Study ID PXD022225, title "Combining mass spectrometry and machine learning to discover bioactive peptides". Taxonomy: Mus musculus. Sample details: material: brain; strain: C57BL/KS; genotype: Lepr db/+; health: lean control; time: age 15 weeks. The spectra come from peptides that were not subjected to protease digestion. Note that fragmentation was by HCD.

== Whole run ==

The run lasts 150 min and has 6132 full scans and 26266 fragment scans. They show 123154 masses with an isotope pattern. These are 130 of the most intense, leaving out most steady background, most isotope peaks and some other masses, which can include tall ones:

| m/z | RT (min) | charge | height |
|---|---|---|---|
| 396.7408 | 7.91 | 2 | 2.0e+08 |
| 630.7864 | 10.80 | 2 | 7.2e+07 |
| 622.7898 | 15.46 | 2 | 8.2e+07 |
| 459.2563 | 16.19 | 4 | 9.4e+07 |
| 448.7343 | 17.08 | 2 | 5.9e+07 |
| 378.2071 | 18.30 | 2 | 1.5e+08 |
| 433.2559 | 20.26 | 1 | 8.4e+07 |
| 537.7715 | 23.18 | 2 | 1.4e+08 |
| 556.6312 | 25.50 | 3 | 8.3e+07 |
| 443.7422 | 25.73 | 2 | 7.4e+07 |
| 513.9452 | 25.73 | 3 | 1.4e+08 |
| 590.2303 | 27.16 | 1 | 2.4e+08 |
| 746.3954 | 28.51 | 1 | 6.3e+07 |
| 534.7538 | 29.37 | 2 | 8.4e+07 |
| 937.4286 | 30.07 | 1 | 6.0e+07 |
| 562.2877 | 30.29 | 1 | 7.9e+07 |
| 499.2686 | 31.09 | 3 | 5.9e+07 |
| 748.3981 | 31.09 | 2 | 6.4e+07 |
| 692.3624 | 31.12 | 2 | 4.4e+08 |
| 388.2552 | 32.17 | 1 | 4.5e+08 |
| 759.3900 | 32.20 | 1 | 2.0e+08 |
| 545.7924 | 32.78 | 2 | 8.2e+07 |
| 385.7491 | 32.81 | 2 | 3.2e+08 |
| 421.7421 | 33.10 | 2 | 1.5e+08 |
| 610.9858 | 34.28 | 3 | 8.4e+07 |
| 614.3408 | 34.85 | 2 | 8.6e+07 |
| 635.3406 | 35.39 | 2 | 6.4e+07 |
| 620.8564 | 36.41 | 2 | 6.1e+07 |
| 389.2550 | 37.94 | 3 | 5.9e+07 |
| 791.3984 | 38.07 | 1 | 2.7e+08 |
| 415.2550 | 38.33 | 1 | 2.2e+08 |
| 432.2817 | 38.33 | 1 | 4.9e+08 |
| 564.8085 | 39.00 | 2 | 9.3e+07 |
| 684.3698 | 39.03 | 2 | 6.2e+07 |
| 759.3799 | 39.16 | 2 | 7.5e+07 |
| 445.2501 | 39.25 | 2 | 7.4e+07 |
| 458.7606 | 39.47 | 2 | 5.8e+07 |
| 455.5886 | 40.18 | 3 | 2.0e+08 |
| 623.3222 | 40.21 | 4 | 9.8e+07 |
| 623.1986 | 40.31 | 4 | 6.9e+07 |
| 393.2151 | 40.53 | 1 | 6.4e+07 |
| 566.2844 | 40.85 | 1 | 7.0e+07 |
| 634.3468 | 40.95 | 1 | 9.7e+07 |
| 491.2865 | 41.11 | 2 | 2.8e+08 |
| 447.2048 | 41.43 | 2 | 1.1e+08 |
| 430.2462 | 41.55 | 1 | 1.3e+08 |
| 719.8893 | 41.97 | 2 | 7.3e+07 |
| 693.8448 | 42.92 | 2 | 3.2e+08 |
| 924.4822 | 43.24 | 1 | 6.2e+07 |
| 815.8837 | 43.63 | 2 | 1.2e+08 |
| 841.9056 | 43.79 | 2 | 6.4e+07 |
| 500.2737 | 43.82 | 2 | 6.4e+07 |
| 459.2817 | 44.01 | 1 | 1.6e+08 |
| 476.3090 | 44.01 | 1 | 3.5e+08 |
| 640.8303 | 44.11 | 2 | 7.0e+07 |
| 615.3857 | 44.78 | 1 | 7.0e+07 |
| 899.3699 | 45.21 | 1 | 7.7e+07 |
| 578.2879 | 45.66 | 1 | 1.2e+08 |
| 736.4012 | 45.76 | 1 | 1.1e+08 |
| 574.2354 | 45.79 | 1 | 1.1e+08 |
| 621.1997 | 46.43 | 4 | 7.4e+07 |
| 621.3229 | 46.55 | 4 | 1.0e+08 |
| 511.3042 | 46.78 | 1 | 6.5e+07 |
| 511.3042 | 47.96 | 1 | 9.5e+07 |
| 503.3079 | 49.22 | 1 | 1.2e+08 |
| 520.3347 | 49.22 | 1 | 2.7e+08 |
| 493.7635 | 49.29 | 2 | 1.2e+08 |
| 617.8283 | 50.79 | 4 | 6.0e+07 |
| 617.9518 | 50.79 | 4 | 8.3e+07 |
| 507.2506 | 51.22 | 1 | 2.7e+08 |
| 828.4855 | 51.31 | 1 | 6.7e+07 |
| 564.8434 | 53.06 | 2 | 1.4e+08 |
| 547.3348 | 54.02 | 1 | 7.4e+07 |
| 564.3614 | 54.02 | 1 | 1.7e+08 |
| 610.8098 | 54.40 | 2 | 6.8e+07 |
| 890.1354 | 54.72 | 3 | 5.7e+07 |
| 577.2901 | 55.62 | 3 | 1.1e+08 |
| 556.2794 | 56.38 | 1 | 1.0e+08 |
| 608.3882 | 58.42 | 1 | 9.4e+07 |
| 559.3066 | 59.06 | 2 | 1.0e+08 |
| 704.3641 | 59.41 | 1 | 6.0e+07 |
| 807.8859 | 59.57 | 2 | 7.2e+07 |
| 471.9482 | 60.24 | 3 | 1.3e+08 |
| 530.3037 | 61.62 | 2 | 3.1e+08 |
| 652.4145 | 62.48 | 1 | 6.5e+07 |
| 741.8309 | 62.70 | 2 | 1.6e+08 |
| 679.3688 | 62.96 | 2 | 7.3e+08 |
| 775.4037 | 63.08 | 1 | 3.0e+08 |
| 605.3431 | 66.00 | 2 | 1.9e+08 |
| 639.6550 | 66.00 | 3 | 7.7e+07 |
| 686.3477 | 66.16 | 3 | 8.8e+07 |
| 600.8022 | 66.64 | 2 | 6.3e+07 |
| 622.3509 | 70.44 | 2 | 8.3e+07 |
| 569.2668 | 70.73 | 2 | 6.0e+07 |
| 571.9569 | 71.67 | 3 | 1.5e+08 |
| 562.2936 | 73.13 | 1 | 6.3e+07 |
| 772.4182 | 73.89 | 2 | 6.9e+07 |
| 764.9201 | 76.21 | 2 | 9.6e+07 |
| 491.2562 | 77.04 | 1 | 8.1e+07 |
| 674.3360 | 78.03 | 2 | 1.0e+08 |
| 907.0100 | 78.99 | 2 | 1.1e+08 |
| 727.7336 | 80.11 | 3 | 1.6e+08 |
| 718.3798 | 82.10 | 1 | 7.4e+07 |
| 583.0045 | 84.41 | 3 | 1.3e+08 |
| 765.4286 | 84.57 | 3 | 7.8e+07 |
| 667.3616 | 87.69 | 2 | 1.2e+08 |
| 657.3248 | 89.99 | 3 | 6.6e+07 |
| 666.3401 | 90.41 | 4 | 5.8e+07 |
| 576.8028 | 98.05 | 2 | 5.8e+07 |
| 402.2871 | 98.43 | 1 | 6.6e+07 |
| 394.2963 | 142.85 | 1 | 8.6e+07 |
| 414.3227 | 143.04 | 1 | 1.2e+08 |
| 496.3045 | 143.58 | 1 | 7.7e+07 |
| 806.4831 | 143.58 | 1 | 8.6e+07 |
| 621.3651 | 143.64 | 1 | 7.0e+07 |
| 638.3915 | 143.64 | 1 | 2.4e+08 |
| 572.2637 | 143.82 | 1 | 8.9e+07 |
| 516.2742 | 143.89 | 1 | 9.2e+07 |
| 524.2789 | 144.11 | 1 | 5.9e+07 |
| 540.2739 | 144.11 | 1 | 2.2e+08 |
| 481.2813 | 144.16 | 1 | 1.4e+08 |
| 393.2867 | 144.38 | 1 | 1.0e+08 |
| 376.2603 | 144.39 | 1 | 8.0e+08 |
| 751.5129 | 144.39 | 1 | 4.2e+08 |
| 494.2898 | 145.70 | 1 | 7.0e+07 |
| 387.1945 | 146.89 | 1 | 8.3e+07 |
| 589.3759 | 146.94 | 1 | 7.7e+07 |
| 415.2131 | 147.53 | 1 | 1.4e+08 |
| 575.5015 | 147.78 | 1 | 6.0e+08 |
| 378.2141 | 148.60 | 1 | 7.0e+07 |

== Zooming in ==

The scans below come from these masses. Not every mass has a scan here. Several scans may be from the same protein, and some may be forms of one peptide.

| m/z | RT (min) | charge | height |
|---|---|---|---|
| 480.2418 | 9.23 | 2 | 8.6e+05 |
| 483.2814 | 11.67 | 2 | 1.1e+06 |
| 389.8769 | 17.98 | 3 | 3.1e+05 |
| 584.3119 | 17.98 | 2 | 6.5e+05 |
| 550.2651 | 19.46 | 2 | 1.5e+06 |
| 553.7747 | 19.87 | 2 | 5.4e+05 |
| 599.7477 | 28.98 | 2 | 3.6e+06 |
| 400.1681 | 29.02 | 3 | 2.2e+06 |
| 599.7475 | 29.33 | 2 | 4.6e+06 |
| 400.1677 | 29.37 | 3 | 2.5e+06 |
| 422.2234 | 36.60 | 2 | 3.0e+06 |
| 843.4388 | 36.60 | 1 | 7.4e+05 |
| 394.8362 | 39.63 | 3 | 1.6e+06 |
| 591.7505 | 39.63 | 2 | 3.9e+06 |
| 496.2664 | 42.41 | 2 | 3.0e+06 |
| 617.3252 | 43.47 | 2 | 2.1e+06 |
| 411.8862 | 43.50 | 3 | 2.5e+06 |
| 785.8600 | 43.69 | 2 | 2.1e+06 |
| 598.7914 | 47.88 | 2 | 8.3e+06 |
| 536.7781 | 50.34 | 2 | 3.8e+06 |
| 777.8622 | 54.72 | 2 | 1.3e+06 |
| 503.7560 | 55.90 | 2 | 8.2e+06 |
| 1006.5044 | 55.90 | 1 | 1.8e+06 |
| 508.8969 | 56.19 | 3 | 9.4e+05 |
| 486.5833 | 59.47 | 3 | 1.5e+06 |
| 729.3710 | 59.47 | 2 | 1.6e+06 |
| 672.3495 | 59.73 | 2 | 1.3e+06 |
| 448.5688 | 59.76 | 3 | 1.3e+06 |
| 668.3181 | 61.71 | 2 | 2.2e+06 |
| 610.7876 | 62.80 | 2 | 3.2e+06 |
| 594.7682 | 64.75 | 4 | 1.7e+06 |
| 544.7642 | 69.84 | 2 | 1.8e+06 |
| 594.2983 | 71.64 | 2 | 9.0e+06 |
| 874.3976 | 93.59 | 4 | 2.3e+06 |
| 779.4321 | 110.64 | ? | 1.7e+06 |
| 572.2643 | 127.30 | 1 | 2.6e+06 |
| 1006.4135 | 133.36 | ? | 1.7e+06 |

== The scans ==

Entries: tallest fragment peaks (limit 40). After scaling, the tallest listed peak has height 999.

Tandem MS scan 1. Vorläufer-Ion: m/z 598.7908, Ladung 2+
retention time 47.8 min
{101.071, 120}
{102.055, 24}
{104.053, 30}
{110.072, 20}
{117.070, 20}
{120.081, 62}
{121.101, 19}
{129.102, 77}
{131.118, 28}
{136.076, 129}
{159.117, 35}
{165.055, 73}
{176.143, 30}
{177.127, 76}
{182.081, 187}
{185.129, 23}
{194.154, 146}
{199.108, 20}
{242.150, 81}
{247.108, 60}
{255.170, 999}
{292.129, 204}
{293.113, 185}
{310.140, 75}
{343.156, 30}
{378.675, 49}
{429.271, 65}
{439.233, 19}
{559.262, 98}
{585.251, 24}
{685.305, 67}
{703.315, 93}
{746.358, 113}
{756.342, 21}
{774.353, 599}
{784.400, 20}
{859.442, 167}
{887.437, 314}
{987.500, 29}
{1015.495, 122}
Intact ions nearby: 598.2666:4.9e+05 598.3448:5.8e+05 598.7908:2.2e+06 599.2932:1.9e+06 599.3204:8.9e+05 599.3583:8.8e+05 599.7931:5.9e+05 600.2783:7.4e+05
Assignment: RWTDGSALQY
Assignment confidence: high, 99%
Could also be: none found
Source protein: Versican core protein (Vcan, Q62059)
Fragment assignments: b7 at 774.353, b8 at 887.437, y2-H2O at 292.129, y1 at 182.081, y2-NH3 at 293.113, a8 at 859.442, imm(Y) at 136.076, b9 at 1015.495, imm(Q) at 101.071, a7 at 746.358, b4 at 559.262, b6 at 703.315, internal LQ at 242.150, y2 at 310.140, b6-H2O at 685.305, b7-H2O++ at 378.675, b6-H2O++ at 343.156, a9 at 987.500, internal AL at 185.129, b7-H2O at 756.342

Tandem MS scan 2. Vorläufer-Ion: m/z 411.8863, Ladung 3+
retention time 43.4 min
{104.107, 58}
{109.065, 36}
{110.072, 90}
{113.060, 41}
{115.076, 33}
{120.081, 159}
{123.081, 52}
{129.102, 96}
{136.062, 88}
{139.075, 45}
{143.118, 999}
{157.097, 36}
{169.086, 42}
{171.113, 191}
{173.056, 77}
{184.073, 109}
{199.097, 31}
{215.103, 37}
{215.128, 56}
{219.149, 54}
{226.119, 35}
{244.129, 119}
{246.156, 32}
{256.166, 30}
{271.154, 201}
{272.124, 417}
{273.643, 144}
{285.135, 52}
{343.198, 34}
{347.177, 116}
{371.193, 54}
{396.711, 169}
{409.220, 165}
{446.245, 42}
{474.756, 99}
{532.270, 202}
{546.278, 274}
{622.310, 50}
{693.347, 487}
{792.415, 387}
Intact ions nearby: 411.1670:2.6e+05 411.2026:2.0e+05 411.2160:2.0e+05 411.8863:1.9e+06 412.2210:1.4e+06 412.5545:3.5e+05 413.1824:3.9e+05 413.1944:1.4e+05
Assignment: AVDGVVFHYRA
Assignment confidence: high, 99%
Could also be: none found
Source protein: Versican core protein (Vcan, Q62059)
Fragment assignments: a2 at 143.118, y5 at 693.347, internal VDG at 272.124, y6 at 792.415, y4 at 546.278, y9++ at 532.270, b2 at 171.113, y6++ at 396.711, y3 at 409.220, imm(F) at 120.081, y4++ at 273.643, y5++ at 347.177, y8++ at 474.756, internal GV-CO at 129.102, imm(H) at 110.072, internal DG at 173.056, internal VDGV at 371.193, internal FH at 285.135, y7++ at 446.245, internal VD at 215.103, internal GV at 157.097, y2 at 246.156, internal GVV at 256.166

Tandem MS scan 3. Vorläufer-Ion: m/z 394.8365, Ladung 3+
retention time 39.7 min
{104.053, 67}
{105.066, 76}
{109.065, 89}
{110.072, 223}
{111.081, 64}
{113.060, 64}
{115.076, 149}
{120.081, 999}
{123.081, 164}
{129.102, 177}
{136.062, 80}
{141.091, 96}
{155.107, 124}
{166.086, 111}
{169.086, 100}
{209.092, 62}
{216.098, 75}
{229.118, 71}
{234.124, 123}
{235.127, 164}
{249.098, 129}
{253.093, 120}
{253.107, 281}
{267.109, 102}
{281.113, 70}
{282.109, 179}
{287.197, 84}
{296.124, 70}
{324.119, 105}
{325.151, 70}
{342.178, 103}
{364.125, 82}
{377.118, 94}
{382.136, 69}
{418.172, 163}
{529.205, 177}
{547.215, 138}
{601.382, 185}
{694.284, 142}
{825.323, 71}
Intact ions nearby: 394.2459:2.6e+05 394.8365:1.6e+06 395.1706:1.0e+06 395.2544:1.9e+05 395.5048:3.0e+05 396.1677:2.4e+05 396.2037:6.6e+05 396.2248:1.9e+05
Assignment: NDKMFEHDF
Assignment confidence: high, 99%
Could also be: none found
Source protein: Versican core protein (Vcan, Q62059)
Fragment assignments: imm(F) at 120.081, imm(H) at 110.072, y4-H2O at 529.205, y3 at 418.172, y5 at 694.284, y4 at 547.215, y1 at 166.086, internal EHD-H2O at 364.125, y6 at 825.323, y2 at 281.113, internal EHD at 382.136, imm(M) at 104.053

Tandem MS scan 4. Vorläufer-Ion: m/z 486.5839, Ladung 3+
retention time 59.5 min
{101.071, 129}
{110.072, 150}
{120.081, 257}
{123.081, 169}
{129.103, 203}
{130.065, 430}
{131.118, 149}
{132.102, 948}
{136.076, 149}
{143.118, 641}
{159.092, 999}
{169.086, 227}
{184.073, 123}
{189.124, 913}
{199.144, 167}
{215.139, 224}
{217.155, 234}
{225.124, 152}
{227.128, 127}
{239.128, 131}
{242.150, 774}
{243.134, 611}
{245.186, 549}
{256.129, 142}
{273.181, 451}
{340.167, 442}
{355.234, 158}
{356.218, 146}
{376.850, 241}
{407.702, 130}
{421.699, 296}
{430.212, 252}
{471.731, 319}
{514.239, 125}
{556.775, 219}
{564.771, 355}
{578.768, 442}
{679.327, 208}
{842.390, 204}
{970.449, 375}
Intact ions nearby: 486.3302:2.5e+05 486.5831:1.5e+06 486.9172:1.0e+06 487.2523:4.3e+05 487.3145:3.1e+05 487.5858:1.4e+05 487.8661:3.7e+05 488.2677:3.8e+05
Assignment: NRVGHDYQWIGL
Assignment confidence: high, 99%
Could also be: none found
Source protein: Versican core protein (Vcan, Q62059)
Fragment assignments: imm(W) at 159.092, y1 at 132.102, y2 at 189.124, b6++ at 340.167, b9++ at 578.768, b8 at 970.449, b7++ at 421.699, b6 at 679.327, b7 at 842.390, imm(H) at 110.072, imm(Y) at 136.076, imm(Q) at 101.071

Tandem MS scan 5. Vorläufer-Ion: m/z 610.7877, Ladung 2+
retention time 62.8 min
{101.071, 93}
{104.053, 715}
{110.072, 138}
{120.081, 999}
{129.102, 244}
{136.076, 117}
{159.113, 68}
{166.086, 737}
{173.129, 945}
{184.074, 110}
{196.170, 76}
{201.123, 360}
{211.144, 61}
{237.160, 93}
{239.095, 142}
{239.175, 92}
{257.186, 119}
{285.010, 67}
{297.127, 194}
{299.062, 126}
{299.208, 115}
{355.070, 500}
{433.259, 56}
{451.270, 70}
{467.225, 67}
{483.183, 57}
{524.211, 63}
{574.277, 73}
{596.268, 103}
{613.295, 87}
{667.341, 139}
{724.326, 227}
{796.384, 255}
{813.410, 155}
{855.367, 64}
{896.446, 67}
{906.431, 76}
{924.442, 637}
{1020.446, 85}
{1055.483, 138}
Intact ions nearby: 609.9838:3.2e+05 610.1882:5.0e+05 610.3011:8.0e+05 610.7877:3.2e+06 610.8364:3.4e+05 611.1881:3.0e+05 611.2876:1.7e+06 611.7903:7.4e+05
Assignment: SILSHEEQMF
Assignment confidence: high, 99%
Could also be: none found
Source protein: Versican core protein (Vcan, Q62059)
Fragment assignments: imm(F) at 120.081, a2 at 173.129, y1 at 166.086, imm(M) at 104.053, b8 at 924.442, b2 at 201.123, b7 at 796.384, y2 at 297.127, b6 at 667.341, imm(H) at 110.072, b9 at 1055.483, imm(Q) at 101.071, y8 at 1020.446, b8-H2O at 906.431, internal ILSH at 451.270, a8 at 896.446, internal LSHE at 467.225, internal HEEQ at 524.211, internal SHEE at 483.183

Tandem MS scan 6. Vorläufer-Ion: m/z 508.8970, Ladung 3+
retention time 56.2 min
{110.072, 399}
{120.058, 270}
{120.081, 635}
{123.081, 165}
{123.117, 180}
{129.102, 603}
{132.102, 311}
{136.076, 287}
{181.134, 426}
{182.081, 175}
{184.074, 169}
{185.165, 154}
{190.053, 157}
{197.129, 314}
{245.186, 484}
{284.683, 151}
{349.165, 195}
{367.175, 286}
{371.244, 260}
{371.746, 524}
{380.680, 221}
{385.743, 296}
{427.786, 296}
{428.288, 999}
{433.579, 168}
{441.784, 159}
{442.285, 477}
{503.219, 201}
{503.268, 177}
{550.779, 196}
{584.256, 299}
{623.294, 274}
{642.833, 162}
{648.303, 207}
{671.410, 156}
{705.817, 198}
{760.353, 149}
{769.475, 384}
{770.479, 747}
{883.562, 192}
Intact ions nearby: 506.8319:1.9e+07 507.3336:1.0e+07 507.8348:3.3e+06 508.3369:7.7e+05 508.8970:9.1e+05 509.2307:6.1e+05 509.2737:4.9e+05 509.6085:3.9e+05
Assignment: NDKMFEHDFRW
Assignment confidence: high, 99%
Could also be: none found
Source protein: Versican core protein (Vcan, Q62059)
Fragment assignments: imm(F) at 120.081, imm(H) at 110.072, y8++ at 584.256, y4 at 623.294, y5++ at 380.680, y9++ at 648.303, parent-NH3+++ at 503.219, y10++ at 705.817, y5 at 760.353

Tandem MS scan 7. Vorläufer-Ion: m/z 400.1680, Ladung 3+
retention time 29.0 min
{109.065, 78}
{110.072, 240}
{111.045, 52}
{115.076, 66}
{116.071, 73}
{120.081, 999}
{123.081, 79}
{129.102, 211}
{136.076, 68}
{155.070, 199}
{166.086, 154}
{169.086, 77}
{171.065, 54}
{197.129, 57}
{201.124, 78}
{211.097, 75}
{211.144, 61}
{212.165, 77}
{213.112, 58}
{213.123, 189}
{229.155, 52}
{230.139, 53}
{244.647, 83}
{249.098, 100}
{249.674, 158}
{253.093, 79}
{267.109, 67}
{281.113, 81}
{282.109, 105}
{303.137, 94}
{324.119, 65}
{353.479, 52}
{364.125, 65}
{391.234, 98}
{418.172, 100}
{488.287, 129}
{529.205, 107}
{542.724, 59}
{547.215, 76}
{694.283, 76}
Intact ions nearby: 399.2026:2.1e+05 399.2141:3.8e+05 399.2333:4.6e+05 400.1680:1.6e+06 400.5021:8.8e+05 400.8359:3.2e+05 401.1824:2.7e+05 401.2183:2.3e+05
Compared with scan 3, the neutral mass is about 15.99 Da heavier. Recurring here: that scan's y1, y2, y3, y4 and y5.
Assignment: NDKM(ox)FEHDF
Assignment confidence: high, 99%
Could also be: none found
Source protein: Versican core protein (Vcan, Q62059)
Fragment assignments: imm(F) at 120.081, imm(H) at 110.072, y1 at 166.086, y4-H2O at 529.205, y3 at 418.172, internal EH-H2O at 249.098, y2 at 281.113, internal HD at 253.093, y4 at 547.215, y5 at 694.283, internal EH at 267.109, y8++ at 542.724

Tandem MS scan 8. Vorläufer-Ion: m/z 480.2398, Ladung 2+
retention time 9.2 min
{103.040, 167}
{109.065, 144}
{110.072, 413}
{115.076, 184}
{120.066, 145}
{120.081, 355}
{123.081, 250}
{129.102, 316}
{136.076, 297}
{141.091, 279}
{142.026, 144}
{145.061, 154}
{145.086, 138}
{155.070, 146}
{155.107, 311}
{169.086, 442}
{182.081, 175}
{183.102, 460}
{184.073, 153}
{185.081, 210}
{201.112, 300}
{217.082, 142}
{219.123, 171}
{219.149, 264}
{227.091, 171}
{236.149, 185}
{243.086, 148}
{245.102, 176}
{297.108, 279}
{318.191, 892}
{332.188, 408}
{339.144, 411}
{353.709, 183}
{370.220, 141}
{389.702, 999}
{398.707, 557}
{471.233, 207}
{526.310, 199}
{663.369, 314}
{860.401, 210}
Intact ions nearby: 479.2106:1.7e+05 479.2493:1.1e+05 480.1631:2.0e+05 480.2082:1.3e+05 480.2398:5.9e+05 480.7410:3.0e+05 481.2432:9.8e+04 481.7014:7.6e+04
Assignment: VNRVGHDY
Assignment confidence: high, 99%
Could also be: none found
Source protein: Versican core protein (Vcan, Q62059)
Fragment assignments: b7++ at 389.702, imm(H) at 110.072, b6++ at 332.188, b6 at 663.369, imm(Y) at 136.076, y2 at 297.108, y7 at 860.401, parent-H2O++ at 471.233, b5 at 526.310, y1 at 182.081, b3 at 370.220

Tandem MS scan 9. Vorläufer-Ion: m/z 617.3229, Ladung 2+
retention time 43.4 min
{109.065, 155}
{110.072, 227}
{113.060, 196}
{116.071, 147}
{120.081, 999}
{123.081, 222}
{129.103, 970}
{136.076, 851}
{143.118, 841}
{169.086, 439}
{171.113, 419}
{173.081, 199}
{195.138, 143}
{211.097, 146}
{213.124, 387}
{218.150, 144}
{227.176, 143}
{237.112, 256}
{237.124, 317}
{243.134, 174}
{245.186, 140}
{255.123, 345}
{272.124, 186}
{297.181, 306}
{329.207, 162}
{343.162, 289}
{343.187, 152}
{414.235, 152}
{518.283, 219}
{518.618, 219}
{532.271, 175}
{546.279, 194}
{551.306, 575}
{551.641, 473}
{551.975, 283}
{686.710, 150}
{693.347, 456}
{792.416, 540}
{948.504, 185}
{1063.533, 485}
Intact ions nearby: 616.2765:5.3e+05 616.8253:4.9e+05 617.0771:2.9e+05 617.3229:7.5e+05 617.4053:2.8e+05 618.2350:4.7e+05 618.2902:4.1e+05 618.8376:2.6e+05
Same neutral mass as scan 2, in a different charge state and at about the same time. Recurring here: scan 2's b2, y4, y5, y6 and y9++.
Assignment: AVDGVVFHYRA
Assignment confidence: high, 99%
Could also be: none found
Source protein: Versican core protein (Vcan, Q62059)
Fragment assignments: imm(F) at 120.081, imm(Y) at 136.076, a2 at 143.118, y6 at 792.416, y9 at 1063.533, y5 at 693.347, b2 at 171.113, b4 at 343.162, imm(H) at 110.072, y4 at 546.279, internal VDG at 272.124, y8 at 948.504, y9++ at 532.271

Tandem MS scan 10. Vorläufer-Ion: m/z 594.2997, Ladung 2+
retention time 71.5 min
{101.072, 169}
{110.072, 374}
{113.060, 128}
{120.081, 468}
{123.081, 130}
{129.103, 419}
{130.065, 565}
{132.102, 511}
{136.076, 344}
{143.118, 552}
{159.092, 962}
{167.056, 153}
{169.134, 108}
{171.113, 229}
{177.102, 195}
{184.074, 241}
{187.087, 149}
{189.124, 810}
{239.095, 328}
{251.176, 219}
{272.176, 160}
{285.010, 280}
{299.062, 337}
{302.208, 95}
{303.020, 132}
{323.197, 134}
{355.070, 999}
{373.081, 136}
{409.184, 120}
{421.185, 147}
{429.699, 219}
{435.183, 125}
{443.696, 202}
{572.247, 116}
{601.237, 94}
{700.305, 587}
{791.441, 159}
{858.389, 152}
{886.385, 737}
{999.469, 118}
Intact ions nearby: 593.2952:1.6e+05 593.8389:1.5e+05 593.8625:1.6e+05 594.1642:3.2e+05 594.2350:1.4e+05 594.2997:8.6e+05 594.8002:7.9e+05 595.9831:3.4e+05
Compared with scan 4, this peptide measures about 270.15 Da lighter. The peaks in common include scan 4's y1 and y2. Shifted by that mass, divided by the ion's charge: scan 4's b6 to 409.184 (b4 here), b7 to 572.247 (b5 here), b8 to 700.305 (b6 here), b9++ to 443.696 (b7++ here).
Assignment: VGHDYQWIGL
Assignment confidence: high, 98%
Could also be: none found
Source protein: Versican core protein (Vcan, Q62059)
Fragment assignments: imm(W) at 159.092, y2 at 189.124, b7 at 886.385, b6 at 700.305, y1 at 132.102, a2 at 129.103, imm(H) at 110.072, imm(Y) at 136.076, y2-H2O at 171.113, b7++ at 443.696, imm(Q) at 101.072, a7 at 858.389, b7-NH3++ at 435.183, b4 at 409.184, b8 at 999.469, b5 at 572.247, y3 at 302.208

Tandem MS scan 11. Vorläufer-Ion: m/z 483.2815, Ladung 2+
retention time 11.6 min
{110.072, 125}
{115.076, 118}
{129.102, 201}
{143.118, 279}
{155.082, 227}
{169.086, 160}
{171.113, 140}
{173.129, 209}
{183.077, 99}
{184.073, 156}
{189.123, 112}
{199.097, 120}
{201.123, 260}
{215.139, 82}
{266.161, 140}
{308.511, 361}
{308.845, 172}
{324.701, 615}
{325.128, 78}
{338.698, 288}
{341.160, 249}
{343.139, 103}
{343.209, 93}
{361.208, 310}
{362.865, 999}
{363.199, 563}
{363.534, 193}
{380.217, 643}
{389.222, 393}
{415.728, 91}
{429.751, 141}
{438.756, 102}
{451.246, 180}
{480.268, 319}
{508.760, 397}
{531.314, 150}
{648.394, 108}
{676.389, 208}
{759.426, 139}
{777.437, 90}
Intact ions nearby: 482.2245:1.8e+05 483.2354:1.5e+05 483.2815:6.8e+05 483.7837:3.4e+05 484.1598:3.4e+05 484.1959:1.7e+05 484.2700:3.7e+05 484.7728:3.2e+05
Assignment: SVRHPVTVA
Assignment confidence: fairly high, 90%
Could also be: none found
Source protein: Versican core protein (Vcan, Q62059)
Fragment assignments: b7-H2O++ at 380.217, b7++ at 389.222, b4 at 480.268, b6++ at 338.698, b6 at 676.389, b8-H2O++ at 429.751, y2-H2O at 171.113, b7-H2O at 759.426, imm(H) at 110.072, y2 at 189.123, a6 at 648.394, b8++ at 438.756, b3 at 343.209, b7 at 777.437

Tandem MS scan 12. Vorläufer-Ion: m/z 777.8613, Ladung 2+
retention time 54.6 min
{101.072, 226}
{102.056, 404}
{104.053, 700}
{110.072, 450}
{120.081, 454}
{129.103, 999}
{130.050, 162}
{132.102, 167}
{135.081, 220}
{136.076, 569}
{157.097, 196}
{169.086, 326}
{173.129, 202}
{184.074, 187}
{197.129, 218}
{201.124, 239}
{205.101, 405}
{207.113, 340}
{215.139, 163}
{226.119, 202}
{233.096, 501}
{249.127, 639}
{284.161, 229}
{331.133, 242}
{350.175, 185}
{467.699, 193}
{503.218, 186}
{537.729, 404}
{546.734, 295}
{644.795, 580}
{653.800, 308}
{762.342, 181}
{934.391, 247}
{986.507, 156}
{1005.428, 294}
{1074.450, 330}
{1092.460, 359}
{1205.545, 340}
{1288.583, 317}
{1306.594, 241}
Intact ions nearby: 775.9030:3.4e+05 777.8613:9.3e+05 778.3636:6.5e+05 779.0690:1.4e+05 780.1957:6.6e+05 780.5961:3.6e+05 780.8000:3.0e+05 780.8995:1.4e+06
Assignment: PTHPDDVGDASLTMV
Assignment confidence: fairly high, 90%
Could also be: none found
Source protein: Versican core protein (Vcan, Q62059)
Fragment assignments: internal VG-CO at 129.103, imm(M) at 104.053, y2 at 249.127, b13-H2O++ at 644.795, internal TM at 233.096, imm(H) at 110.072, internal TM-CO at 205.101, b11-H2O++ at 537.729, b11 at 1092.460, b12 at 1205.545, b11-H2O at 1074.450, b13-H2O at 1288.583, b13++ at 653.800, b11++ at 546.734, b10 at 1005.428, b9 at 934.391, b13 at 1306.594, internal SL at 201.124, internal LT-H2O at 197.129, internal SL-CO at 173.129, internal VG at 157.097, b9++ at 467.699, b10++ at 503.218, y3 at 350.175, b7 at 762.342, internal LT at 215.139

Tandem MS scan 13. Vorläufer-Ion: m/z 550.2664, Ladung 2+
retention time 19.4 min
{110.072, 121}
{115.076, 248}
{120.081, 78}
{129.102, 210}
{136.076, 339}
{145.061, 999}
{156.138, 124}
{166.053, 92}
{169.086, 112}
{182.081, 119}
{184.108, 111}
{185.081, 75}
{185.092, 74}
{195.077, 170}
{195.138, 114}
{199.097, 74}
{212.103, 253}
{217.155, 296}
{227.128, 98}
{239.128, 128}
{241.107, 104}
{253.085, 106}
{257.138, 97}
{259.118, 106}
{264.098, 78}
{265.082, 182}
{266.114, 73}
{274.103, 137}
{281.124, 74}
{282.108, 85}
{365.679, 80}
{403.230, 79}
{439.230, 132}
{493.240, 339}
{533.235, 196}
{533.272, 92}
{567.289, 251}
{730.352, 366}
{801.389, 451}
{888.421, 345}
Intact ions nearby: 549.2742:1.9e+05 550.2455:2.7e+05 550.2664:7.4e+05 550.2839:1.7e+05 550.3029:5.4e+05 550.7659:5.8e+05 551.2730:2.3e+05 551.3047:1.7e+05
Assignment: NPSAYQRTY
Assignment confidence: high, 99%
Could also be: none found
Source protein: Versican core protein (Vcan, Q62059)
Fragment assignments: y6 at 801.389, y5 at 730.352, y7 at 888.421, imm(Y) at 136.076, y8++ at 493.240, b2 at 212.103, y4 at 567.289, b5 at 533.235, b2-NH3 at 195.077, y3 at 439.230, y1 at 182.081, a2 at 184.108, b3-NH3 at 282.108, y5++ at 365.679, internal PS at 185.092, b3-H2O at 281.124

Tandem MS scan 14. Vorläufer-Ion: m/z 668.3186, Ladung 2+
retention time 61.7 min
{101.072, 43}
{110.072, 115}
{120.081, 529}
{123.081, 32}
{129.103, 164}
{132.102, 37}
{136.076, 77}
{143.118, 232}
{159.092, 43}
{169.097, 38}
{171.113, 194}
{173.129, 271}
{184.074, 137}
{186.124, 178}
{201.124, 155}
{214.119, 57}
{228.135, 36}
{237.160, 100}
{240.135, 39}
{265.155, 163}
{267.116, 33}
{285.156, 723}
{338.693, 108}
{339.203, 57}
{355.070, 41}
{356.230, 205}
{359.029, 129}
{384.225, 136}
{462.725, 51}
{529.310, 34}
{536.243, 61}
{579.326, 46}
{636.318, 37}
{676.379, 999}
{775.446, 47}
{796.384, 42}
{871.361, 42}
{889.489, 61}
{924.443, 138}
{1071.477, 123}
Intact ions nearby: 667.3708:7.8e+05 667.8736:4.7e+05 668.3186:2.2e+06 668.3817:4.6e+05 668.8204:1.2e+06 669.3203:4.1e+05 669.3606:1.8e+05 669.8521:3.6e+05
Relative to scan 5, this peptide measures about 115.06 Da heavier. The peaks in common include that scan's b2, b7 and b8.
Assignment: SILSHEEQM(ox)FV
Assignment confidence: fairly high, 90%
Could also be: none found
Source protein: Versican core protein (Vcan, Q62059)
Fragment assignments: imm(F) at 120.081, a2 at 173.129, y2 at 265.155, b2 at 201.124, b8 at 924.443, b9 at 1071.477, imm(H) at 110.072, b9++ at 536.243, b8++ at 462.725, imm(Q) at 101.072, b7 at 796.384, parent-CH4SO++ at 636.318

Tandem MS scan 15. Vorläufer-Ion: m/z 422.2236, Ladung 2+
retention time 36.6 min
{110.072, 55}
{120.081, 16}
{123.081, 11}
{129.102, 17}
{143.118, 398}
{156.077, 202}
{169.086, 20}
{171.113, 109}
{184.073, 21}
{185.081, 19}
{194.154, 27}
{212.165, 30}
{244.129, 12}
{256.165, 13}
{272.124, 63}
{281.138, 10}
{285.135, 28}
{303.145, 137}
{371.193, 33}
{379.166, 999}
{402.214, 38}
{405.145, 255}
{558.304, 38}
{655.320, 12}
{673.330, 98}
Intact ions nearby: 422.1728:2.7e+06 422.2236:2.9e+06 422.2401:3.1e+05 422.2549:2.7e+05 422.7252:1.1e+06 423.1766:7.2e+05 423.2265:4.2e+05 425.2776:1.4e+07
Relative to scan 9, this peptide measures about 390.20 Da lighter. Recurring here: scan 9's b2. Shifted by that mass: that scan's y4 to 156.077 (y1 here), y5 to 303.145 (y2 here), y6 to 402.214 (y3 here), y8 to 558.304 (y5 here), y9 to 673.330 (y6 here).
Assignment: AVDGVVFH
Assignment confidence: high, 99%
Could also be: none found
Source protein: Versican core protein (Vcan, Q62059)
Fragment assignments: a2 at 143.118, y1 at 156.077, y2 at 303.145, b2 at 171.113, y6 at 673.330, internal VDG at 272.124, imm(H) at 110.072, y5 at 558.304, y3 at 402.214, internal VDGV at 371.193, y2-H2O at 285.135, imm(F) at 120.081, internal GVV at 256.165, y6-H2O at 655.320

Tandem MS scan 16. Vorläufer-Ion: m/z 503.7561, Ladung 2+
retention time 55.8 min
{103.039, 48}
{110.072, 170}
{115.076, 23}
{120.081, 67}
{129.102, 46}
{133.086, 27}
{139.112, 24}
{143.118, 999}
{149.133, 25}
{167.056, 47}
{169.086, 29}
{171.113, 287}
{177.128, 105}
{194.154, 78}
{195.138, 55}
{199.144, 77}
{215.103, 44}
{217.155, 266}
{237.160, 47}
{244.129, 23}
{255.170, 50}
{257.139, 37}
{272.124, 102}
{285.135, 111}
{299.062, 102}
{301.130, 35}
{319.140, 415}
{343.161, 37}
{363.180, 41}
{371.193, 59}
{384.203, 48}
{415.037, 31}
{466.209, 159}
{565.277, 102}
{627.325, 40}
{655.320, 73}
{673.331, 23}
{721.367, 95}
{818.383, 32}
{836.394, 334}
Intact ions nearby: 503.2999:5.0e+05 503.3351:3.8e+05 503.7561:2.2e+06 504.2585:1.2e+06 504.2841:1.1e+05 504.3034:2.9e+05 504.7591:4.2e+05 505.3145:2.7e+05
Against scan 15, this peptide measures about 163.07 Da heavier. Shared peaks include scan 15's b2. Moved by the same mass: that scan's y1 to 319.140 (y2 here), y2 to 466.209 (y3 here), y3 to 565.277 (y4 here), y5 to 721.367 (y6 here), y6 to 836.394 (y7 here).
Assignment: AVDGVVFHY
Assignment confidence: high, 99%
Could also be: none found
Source protein: Versican core protein (Vcan, Q62059)
Fragment assignments: a2 at 143.118, y2 at 319.140, y7 at 836.394, b2 at 171.113, imm(H) at 110.072, y3 at 466.209, internal FH at 285.135, internal VDG at 272.124, y4 at 565.277, y6 at 721.367, internal VV at 199.144, imm(F) at 120.081, internal VDGV at 371.193, internal VFH at 384.203, internal VD at 215.103, internal FH-CO at 257.139, b4 at 343.161, y2-H2O at 301.130, y7-H2O at 818.383

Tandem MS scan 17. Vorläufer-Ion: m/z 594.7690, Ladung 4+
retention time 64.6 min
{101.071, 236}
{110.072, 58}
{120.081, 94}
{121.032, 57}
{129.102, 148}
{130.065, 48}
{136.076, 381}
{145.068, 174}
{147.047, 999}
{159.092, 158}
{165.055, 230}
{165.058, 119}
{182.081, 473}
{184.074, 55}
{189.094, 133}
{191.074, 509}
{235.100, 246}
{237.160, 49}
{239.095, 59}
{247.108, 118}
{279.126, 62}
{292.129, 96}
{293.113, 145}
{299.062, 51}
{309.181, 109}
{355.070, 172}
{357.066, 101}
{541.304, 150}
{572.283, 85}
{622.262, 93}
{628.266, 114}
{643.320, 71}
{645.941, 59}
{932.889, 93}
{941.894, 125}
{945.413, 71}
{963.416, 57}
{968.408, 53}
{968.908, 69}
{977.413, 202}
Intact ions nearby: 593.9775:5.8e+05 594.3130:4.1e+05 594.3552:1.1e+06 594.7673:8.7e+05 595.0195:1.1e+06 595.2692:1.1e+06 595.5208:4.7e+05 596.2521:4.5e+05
Assignment: NDKM(ox)FEHDFRWTDGSALQY
Assignment confidence: low, 60%
Could also be: none found
Source protein: Versican core protein (Vcan, Q62059), if the peptide is right
Fragment assignments: y1 at 182.081, imm(Y) at 136.076, imm(Q) at 101.071, b16++ at 977.413, imm(W) at 159.092, y2-NH3 at 293.113, b15++ at 941.894, b15+++ at 628.266, y2-H2O at 292.129, imm(F) at 120.081, b15-H2O++ at 932.889, b16-NH3++ at 968.908, imm(H) at 110.072, b16-H2O++ at 968.408

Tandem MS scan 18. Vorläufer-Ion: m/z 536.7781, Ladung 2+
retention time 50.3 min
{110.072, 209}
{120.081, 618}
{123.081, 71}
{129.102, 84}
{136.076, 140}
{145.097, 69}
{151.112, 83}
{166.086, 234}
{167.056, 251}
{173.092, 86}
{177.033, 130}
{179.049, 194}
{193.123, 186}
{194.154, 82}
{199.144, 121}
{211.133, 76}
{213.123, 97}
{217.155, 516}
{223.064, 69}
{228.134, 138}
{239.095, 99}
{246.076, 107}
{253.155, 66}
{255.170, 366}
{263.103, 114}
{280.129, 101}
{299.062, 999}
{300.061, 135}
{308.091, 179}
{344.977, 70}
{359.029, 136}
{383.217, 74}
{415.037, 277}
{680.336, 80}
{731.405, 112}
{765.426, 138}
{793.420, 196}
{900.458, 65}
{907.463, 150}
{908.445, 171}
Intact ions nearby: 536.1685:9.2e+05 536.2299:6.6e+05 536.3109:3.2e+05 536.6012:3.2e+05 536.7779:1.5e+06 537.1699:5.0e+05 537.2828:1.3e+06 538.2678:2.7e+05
Assignment: ATSRYTLNF
Assignment confidence: high, 99%
Could also be: none found
Source protein: Versican core protein (Vcan, Q62059)
Fragment assignments: imm(F) at 120.081, y1 at 166.086, b7 at 793.420, b8 at 907.463, imm(Y) at 136.076, a7 at 765.426, y2-NH3 at 263.103, y2 at 280.129, b2 at 173.092, b6 at 680.336, a2 at 145.097, y7 at 900.458

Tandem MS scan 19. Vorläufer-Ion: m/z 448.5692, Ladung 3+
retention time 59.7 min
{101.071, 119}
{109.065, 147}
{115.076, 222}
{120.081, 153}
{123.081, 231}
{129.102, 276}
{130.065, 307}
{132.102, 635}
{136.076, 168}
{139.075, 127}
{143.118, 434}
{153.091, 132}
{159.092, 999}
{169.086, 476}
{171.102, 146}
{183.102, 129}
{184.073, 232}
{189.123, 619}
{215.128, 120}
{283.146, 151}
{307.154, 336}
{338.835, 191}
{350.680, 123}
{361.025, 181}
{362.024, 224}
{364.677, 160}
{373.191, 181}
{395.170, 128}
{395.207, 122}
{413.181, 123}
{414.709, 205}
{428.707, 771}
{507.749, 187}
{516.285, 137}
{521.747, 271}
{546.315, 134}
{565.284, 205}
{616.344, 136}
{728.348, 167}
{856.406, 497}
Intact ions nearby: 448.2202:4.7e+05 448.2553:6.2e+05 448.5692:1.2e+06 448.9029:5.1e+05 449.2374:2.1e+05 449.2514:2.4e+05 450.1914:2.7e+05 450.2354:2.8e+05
Relative to scan 4, the neutral mass is about 114.04 Da lighter. Shared peaks include that scan's y1 and y2. Moved by the same mass, divided by the ion's charge: that scan's b6 to 565.284 (b5 here), b6++ to 283.146 (b5++ here), b7 to 728.348 (b6 here), b7++ to 364.677 (b6++ here), b8 to 856.406 (b7 here).
Assignment: RVGHDYQWIGL
Assignment confidence: high, 99%
Could also be: none found
Source protein: Versican core protein (Vcan, Q62059)
Fragment assignments: imm(W) at 159.092, b7++ at 428.707, y1 at 132.102, y2 at 189.123, b7 at 856.406, b8++ at 521.747, b5 at 565.284, imm(Y) at 136.076, b6 at 728.348, b6++ at 364.677, b2-NH3++ at 120.081, b5++ at 283.146, y5 at 616.344, imm(Q) at 101.071

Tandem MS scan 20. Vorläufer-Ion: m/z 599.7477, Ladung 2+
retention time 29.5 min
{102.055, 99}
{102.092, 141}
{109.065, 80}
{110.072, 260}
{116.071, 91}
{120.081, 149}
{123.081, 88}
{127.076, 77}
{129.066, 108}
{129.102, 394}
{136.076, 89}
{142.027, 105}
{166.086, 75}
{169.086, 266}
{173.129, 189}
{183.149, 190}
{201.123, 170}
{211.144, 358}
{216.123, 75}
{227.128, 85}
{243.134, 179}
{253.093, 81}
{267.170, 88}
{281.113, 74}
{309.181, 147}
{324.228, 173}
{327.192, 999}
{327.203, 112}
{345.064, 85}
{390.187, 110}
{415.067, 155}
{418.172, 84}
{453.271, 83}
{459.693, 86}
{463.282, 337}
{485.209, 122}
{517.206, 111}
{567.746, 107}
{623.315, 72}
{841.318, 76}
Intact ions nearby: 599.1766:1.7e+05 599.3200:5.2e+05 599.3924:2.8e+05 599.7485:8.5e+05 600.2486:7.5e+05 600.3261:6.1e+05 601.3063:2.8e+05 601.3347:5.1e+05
Same neutral mass as scan 7, at another charge. Recurring here: that scan's y1, y2 and y3.
Assignment: NDKM(ox)FEHDF
Assignment confidence: high, 99%
Could also be: none found
Source protein: Versican core protein (Vcan, Q62059)
Fragment assignments: imm(H) at 110.072, imm(F) at 120.081, y7++ at 485.209, b8++ at 517.206, parent-CH4SO++ at 567.746, imm(E) at 102.055, b7++ at 459.693, y3 at 418.172, y6 at 841.318, y1 at 166.086, y2 at 281.113

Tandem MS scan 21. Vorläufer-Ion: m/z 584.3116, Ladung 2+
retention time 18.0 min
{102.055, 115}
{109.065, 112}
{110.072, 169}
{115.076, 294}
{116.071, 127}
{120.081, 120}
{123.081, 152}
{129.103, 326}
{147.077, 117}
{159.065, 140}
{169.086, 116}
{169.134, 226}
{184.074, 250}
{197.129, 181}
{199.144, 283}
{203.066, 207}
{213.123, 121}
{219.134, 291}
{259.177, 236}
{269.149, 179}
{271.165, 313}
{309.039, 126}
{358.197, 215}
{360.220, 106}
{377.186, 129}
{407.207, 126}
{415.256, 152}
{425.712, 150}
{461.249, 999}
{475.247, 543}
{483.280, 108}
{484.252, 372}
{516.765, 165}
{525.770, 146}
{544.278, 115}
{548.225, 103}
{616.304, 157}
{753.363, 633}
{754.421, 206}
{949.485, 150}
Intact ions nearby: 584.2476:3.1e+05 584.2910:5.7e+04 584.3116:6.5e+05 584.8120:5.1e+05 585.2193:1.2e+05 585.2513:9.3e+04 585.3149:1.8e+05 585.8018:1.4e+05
Assignment: SDASVRHPVTV
Assignment confidence: high, 98%
Could also be: none found
Source protein: Versican core protein (Vcan, Q62059)
Fragment assignments: b7 at 753.363, b9++ at 475.247, y2 at 219.134, b2 at 203.066, imm(H) at 110.072, b10-H2O++ at 516.765, b6 at 616.304, y4 at 415.256, b8++ at 425.712, b9 at 949.485, b10++ at 525.770, b7++ at 377.186, y9++ at 483.280

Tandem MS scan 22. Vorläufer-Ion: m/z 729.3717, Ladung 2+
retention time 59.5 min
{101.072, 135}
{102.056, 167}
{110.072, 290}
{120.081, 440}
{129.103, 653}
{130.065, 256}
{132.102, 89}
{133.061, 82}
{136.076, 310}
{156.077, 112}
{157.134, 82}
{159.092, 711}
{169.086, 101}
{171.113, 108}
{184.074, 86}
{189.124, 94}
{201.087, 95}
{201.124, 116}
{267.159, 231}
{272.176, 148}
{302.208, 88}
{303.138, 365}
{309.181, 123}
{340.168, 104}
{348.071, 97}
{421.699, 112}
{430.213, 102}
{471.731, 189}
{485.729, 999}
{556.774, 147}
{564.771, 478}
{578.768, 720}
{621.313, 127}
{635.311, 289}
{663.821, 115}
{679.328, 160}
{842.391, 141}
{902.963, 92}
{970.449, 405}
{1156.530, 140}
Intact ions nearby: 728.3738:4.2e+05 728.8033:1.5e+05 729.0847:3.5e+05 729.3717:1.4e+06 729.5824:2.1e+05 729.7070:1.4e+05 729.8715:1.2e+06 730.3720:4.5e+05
Same neutral mass as scan 4, in a different charge state and at about the same time. Shared peaks include scan 4's b6, b6++, b7, b7++, b8, b9++, y1 and y2.
Assignment: NRVGHDYQWIGL
Assignment confidence: high, 99%
Could also be: none found
Source protein: Versican core protein (Vcan, Q62059)
Fragment assignments: b8++ at 485.729, b9++ at 578.768, imm(W) at 159.092, b8 at 970.449, imm(Y) at 136.076, imm(H) at 110.072, b10++ at 635.311, b6 at 679.328, b7 at 842.391, b9 at 1156.530, imm(Q) at 101.072, b11++ at 663.821, b7++ at 421.699, y2-H2O at 171.113, b6++ at 340.168, y2 at 189.124, y1 at 132.102, y3 at 302.208

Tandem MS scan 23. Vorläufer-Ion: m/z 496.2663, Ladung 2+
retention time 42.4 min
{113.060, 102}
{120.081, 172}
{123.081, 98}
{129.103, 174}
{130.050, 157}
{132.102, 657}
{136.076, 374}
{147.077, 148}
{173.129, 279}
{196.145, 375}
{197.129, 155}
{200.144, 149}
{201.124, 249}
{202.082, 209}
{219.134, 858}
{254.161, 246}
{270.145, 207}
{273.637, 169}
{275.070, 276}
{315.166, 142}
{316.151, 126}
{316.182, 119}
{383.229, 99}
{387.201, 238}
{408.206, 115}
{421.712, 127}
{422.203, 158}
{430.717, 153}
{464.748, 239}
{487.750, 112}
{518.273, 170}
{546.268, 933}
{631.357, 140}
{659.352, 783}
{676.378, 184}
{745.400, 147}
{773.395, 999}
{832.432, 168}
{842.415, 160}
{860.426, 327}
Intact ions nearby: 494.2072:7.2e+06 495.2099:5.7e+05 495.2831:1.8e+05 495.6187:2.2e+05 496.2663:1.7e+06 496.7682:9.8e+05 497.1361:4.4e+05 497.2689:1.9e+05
Assignment: PRYEINSL
Assignment confidence: medium, 80%
Could also be: none found
Source protein: Versican core protein (Vcan, Q62059), if the peptide is right
Fragment assignments: b6 at 773.395, b4 at 546.268, y2 at 219.134, b5 at 659.352, y1 at 132.102, imm(Y) at 136.076, b7 at 860.426, y2-H2O at 201.124, b2 at 254.161, b6++ at 387.201, internal NS at 202.082, a4 at 518.273, b4++ at 273.637, a7 at 832.432, b7-H2O at 842.415, b7-NH3++ at 422.203, b7++ at 430.717, a6 at 745.400, y3-H2O at 315.166, a5 at 631.357, b7-H2O++ at 421.712, y3-NH3 at 316.151, parent-NH3++ at 487.750

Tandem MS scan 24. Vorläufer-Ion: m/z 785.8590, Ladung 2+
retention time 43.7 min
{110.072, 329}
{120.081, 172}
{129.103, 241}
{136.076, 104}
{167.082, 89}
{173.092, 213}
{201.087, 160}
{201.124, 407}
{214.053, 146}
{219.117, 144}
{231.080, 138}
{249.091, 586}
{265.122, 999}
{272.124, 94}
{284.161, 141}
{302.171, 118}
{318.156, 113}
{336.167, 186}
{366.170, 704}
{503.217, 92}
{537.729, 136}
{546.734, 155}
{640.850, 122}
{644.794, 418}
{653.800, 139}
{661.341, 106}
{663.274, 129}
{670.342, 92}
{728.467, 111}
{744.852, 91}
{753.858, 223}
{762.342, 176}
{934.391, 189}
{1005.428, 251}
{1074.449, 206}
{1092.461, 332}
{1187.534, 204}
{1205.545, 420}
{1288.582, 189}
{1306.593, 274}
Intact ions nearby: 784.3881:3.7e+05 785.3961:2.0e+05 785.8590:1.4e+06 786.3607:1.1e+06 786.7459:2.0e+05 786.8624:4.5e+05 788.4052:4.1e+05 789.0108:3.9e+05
Relative to scan 12, the neutral mass is about 16.00 Da heavier. Shared peaks include scan 12's b9, b10, b10++, b11, b11++, b12, b13 and b13++. Shifted by that mass: that scan's y2 to 265.122, y3 to 366.170.
Assignment: PTHPDDVGDASLTM(ox)V
Assignment confidence: high, 99%
Could also be: none found
Source protein: Versican core protein (Vcan, Q62059)
Fragment assignments: y2 at 265.122, y3 at 366.170, internal TM(ox) at 249.091, b12 at 1205.545, b13-H2O++ at 644.794, y2-CH4SO at 201.124, b11 at 1092.461, imm(H) at 110.072, b13 at 1306.593, b10 at 1005.428, parent-CH4SO++ at 753.858, b11-H2O at 1074.449, b12-H2O at 1187.534, b9 at 934.391, b13-H2O at 1288.582, b3 at 336.167, b7 at 762.342, b11++ at 546.734, b13++ at 653.800, internal TM(ox)-H2O at 231.080, b11-H2O++ at 537.729, b6 at 663.274, y3-CH4SO at 302.171, b3-H2O at 318.156, internal DVG at 272.124, b10++ at 503.217

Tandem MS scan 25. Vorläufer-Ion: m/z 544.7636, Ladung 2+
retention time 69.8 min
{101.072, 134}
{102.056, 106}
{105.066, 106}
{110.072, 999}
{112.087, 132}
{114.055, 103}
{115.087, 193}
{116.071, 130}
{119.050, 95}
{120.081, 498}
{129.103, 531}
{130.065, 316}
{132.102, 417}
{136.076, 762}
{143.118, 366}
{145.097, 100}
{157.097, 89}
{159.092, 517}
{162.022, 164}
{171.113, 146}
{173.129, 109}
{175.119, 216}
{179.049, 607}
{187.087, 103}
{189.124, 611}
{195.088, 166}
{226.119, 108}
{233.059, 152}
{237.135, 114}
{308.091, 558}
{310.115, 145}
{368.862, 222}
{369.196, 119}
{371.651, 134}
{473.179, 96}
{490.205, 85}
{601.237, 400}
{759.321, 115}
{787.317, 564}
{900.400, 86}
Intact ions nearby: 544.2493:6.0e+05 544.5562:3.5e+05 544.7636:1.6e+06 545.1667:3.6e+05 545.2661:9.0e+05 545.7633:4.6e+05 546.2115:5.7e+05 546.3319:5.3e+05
Relative to scan 10, this peptide measures about 99.07 Da lighter. Recurring here: scan 10's y1 and y2. Shifted by that mass: scan 10's b4 to 310.115 (b3 here), b5 to 473.179 (b4 here), b6 to 601.237 (b5 here), b7 to 787.317 (b6 here), b8 to 900.400 (b7 here).
Assignment: GHDYQWIGL
Assignment confidence: high, 99%
Could also be: none found
Source protein: Versican core protein (Vcan, Q62059)
Fragment assignments: imm(H) at 110.072, imm(Y) at 136.076, y2 at 189.124, b6 at 787.317, imm(W) at 159.092, y1 at 132.102, b5 at 601.237, b2 at 195.088, y2-H2O at 171.113, b3 at 310.115, imm(Q) at 101.072, a6 at 759.321, b4 at 473.179, b7 at 900.400

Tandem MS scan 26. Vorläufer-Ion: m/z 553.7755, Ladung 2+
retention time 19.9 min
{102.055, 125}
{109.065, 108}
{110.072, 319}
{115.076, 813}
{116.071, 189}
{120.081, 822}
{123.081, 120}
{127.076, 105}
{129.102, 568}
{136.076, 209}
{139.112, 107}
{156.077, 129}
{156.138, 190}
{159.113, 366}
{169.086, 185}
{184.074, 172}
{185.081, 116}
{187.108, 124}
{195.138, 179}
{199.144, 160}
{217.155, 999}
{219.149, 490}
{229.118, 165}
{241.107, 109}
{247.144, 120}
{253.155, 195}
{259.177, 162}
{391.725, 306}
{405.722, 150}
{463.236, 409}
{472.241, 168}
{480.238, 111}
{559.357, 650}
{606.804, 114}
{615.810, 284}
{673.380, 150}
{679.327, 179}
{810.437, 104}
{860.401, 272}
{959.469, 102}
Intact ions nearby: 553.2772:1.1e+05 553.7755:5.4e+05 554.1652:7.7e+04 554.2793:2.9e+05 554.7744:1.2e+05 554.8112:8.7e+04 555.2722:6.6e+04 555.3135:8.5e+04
Relative to scan 8, the neutral mass is about 147.07 Da heavier. Recurring here: that scan's y7. Shifted by that mass, divided by the ion's charge: that scan's b5 to 673.380 (b6 here), b6 to 810.437 (b7 here), b6++ to 405.722 (b7++ here), b7++ to 463.236 (b8++ here).
Assignment: FVNRVGHDY
Assignment confidence: high, 99%
Could also be: none found
Source protein: Versican core protein (Vcan, Q62059)
Fragment assignments: imm(F) at 120.081, a2 at 219.149, b8++ at 463.236, imm(H) at 110.072, y7 at 860.401, imm(Y) at 136.076, b6 at 673.380, b7++ at 405.722, b2 at 247.144, y8++ at 480.238, b7 at 810.437, y8 at 959.469

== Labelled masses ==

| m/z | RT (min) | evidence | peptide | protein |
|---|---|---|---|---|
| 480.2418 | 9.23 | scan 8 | VNRVGHDY | Vcan |
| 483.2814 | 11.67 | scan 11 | SVRHPVTVA | Vcan |
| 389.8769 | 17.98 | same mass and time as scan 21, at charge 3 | SDASVRHPVTV | Vcan |
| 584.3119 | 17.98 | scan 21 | SDASVRHPVTV | Vcan |
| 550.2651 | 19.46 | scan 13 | NPSAYQRTY | Vcan |
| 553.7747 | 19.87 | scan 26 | FVNRVGHDY | Vcan |
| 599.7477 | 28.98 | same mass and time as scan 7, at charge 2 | NDKM(ox)FEHDF | Vcan |
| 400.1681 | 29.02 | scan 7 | NDKM(ox)FEHDF | Vcan |
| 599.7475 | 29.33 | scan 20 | NDKM(ox)FEHDF | Vcan |
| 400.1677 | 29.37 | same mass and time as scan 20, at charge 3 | NDKM(ox)FEHDF | Vcan |
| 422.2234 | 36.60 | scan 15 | AVDGVVFH | Vcan |
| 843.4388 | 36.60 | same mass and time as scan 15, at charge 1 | AVDGVVFH | Vcan |
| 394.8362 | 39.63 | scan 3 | NDKMFEHDF | Vcan |
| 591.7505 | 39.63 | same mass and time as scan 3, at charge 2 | NDKMFEHDF | Vcan |
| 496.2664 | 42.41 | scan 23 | PRYEINSL (uncertain) | Vcan, if the peptide is right |
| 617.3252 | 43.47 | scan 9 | AVDGVVFHYRA | Vcan |
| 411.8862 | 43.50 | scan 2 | AVDGVVFHYRA | Vcan |
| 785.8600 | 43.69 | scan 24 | PTHPDDVGDASLTM(ox)V | Vcan |
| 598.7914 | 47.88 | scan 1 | RWTDGSALQY | Vcan |
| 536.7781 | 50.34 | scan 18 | ATSRYTLNF | Vcan |
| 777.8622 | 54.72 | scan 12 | PTHPDDVGDASLTMV | Vcan |
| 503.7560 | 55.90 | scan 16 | AVDGVVFHY | Vcan |
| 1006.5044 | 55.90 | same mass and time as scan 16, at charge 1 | AVDGVVFHY | Vcan |
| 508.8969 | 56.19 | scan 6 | NDKMFEHDFRW | Vcan |
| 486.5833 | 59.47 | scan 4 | NRVGHDYQWIGL | Vcan |
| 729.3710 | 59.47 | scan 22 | NRVGHDYQWIGL | Vcan |
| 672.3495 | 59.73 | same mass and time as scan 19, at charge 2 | RVGHDYQWIGL | Vcan |
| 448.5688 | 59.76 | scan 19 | RVGHDYQWIGL | Vcan |
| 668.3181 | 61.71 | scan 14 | SILSHEEQM(ox)FV | Vcan |
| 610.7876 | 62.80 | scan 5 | SILSHEEQMF | Vcan |
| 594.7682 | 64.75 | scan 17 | NDKM(ox)FEHDFRWTDGSALQY (uncertain) | Vcan, if the peptide is right |
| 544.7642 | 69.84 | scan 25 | GHDYQWIGL | Vcan |
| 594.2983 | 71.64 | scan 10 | VGHDYQWIGL | Vcan |
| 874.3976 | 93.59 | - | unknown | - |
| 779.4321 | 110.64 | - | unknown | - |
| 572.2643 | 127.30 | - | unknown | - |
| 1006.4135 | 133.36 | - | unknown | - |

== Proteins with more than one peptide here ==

- Scans 1, 2, 3, 4, 5, 6, 7, 8, 9, 10, 11, 12, 13, 14, 15, 16, 18, 19, 20, 21, 22, 24, 25 and 26: 19 peptides of Versican core protein (Vcan, Q62059). These scans cover residues 104-118, 146-165, 300-311, 3168-3209 and 3316-3324 of its 3357 residues. Scans 17 and 23 may belong here too.